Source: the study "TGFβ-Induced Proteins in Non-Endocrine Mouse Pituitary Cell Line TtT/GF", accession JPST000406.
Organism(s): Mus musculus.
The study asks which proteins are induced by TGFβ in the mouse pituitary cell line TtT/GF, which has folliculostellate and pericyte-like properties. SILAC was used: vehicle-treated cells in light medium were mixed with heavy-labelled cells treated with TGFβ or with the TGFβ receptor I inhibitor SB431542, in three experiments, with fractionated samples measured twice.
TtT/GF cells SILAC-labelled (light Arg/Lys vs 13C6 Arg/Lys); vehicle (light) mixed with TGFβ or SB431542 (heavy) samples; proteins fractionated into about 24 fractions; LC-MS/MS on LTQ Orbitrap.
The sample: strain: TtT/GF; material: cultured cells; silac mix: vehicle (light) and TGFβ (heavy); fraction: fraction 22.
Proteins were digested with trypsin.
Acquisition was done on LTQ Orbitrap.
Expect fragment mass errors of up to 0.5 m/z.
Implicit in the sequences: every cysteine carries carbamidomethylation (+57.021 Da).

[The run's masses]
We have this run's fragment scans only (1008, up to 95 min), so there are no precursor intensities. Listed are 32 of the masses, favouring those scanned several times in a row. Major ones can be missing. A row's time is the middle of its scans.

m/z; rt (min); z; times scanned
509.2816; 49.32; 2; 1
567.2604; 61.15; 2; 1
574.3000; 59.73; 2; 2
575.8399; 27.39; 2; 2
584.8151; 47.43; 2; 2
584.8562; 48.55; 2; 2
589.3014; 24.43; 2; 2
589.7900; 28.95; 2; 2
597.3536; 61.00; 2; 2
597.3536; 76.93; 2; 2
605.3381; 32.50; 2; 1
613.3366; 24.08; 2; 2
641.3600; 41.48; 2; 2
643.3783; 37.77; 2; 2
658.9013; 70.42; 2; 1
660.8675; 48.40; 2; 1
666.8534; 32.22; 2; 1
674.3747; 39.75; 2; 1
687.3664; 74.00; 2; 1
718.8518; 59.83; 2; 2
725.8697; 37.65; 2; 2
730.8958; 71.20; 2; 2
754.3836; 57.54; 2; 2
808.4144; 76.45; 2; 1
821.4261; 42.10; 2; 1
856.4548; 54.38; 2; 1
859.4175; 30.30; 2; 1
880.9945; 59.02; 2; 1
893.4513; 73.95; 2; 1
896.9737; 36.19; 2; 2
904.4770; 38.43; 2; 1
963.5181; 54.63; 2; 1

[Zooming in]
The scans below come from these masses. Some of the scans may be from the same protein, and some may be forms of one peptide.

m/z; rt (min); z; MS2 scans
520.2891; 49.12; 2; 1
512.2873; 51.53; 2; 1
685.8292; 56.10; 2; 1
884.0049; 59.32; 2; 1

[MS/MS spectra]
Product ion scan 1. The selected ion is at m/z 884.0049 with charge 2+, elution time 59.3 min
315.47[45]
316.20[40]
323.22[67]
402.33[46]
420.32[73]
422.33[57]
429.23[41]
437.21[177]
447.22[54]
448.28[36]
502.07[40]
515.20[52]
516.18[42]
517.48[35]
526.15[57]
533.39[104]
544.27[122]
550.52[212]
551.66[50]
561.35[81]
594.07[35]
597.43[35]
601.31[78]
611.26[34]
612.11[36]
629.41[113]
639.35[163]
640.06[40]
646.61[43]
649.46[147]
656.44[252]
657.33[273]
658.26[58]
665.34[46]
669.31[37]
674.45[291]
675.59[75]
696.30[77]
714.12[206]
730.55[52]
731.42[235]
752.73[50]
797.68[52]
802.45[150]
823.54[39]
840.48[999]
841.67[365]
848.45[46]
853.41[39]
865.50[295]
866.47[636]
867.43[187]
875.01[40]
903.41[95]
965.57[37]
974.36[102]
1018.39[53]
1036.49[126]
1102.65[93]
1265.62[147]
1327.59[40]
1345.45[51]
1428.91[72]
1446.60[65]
Call: ISSTLYQATAPVLTPAK[Label:13C(6)], probability 0.99
Peak annotations:
422.33,y4
731.42,y7
802.45,y8
903.41,y9
974.36,y10
1102.65,y11
1265.62,y12
665.34,b6
965.57,b9
1036.49,b10
1446.60,b14
1018.39,b10-H2O
1327.59,b13-H2O
875.01,precursor-H2O 2+

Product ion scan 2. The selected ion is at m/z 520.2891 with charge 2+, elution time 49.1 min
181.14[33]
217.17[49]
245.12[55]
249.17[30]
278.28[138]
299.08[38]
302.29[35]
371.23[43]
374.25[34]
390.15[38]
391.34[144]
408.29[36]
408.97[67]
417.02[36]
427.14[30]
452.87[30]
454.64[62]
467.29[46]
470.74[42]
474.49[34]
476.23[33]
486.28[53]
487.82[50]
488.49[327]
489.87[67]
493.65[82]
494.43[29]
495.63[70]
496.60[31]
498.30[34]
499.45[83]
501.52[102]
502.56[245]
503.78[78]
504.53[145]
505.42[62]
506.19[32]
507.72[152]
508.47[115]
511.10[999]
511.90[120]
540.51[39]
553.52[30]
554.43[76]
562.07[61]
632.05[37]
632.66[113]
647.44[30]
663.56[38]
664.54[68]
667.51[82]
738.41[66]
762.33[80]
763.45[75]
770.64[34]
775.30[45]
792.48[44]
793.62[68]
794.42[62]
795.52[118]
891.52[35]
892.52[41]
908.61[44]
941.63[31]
Call: M[Oxidation]PYQILPR[Label:13C(6)], probability 0.90 / MP[Oxidation]YQILPR[Label:13C(6)], probability 0.10
Peak annotations, assuming the first:
181.14,y1
278.28,y2
391.34,y3
504.53,y4
632.66,y5
795.52,y6
892.52,y7
245.12,b2
408.29,b3
762.33,b6
390.15,b3-H2O
217.17,a2
511.10,precursor-H2O 2+
505.42,y4 iso1

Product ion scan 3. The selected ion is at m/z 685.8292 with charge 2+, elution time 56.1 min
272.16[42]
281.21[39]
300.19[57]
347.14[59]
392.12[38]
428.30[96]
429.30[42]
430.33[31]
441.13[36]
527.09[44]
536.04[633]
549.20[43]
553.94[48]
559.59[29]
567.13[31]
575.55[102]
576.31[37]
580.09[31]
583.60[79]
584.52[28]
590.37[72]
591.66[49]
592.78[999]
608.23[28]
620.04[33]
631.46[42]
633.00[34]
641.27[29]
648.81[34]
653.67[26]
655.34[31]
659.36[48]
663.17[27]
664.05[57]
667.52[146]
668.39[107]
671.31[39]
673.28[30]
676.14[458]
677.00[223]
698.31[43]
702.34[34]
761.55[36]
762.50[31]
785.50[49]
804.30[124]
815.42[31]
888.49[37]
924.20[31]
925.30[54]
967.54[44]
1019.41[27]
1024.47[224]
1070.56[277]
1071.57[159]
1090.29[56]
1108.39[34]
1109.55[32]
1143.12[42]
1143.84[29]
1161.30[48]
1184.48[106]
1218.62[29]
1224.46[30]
Call: SVCGYQTFFAGK[Label:13C(6)], probability 0.99
Peak annotations:
281.21,y3
428.30,y4
575.55,y5
676.14,y6
804.30,y7
967.54,y8
1024.47,y9
1184.48,y10
592.78,y10 2+
347.14,b3
567.13,b5
1090.29,b9
1161.30,b10
1218.62,b11
659.36,y6-NH3
549.20,b5-H2O
925.30,b8-H2O

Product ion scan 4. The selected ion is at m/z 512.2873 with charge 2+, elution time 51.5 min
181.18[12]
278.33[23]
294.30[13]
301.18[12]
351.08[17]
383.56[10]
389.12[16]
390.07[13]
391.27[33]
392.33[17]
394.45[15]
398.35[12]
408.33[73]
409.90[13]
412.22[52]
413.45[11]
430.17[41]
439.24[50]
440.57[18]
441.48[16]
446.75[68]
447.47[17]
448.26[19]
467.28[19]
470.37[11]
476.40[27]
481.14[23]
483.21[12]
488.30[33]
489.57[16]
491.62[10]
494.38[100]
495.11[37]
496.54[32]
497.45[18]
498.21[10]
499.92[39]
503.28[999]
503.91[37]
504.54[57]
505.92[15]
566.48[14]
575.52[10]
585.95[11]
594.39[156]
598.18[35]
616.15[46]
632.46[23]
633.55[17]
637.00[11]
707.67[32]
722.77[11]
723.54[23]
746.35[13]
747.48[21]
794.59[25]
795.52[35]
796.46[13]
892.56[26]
Call: AGTSLWGGLR[Label:13C(6)], probability 0.99
Peak annotations:
408.33,y4
594.39,y5
707.67,y6
794.59,y7
430.17,b5
391.27,y4-NH3
412.22,b5-H2O
503.28,precursor-H2O 2+

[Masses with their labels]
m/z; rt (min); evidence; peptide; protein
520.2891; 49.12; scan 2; M[Oxidation]PYQILPR[Label:13C(6)] (site uncertain); Itga5
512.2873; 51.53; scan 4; AGTSLWGGLR[Label:13C(6)]; Itga5
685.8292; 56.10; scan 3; SVCGYQTFFAGK[Label:13C(6)]; Gns
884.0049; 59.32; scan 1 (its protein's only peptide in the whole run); ISSTLYQATAPVLTPAK[Label:13C(6)]; Krtcap2 (rests on one peptide)

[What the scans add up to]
- Scans 2 and 4: 2 peptides of Integrin alpha-5 (Itga5, P11688). These scans cover residues 742-751 and 970-977 of its 1053 residues.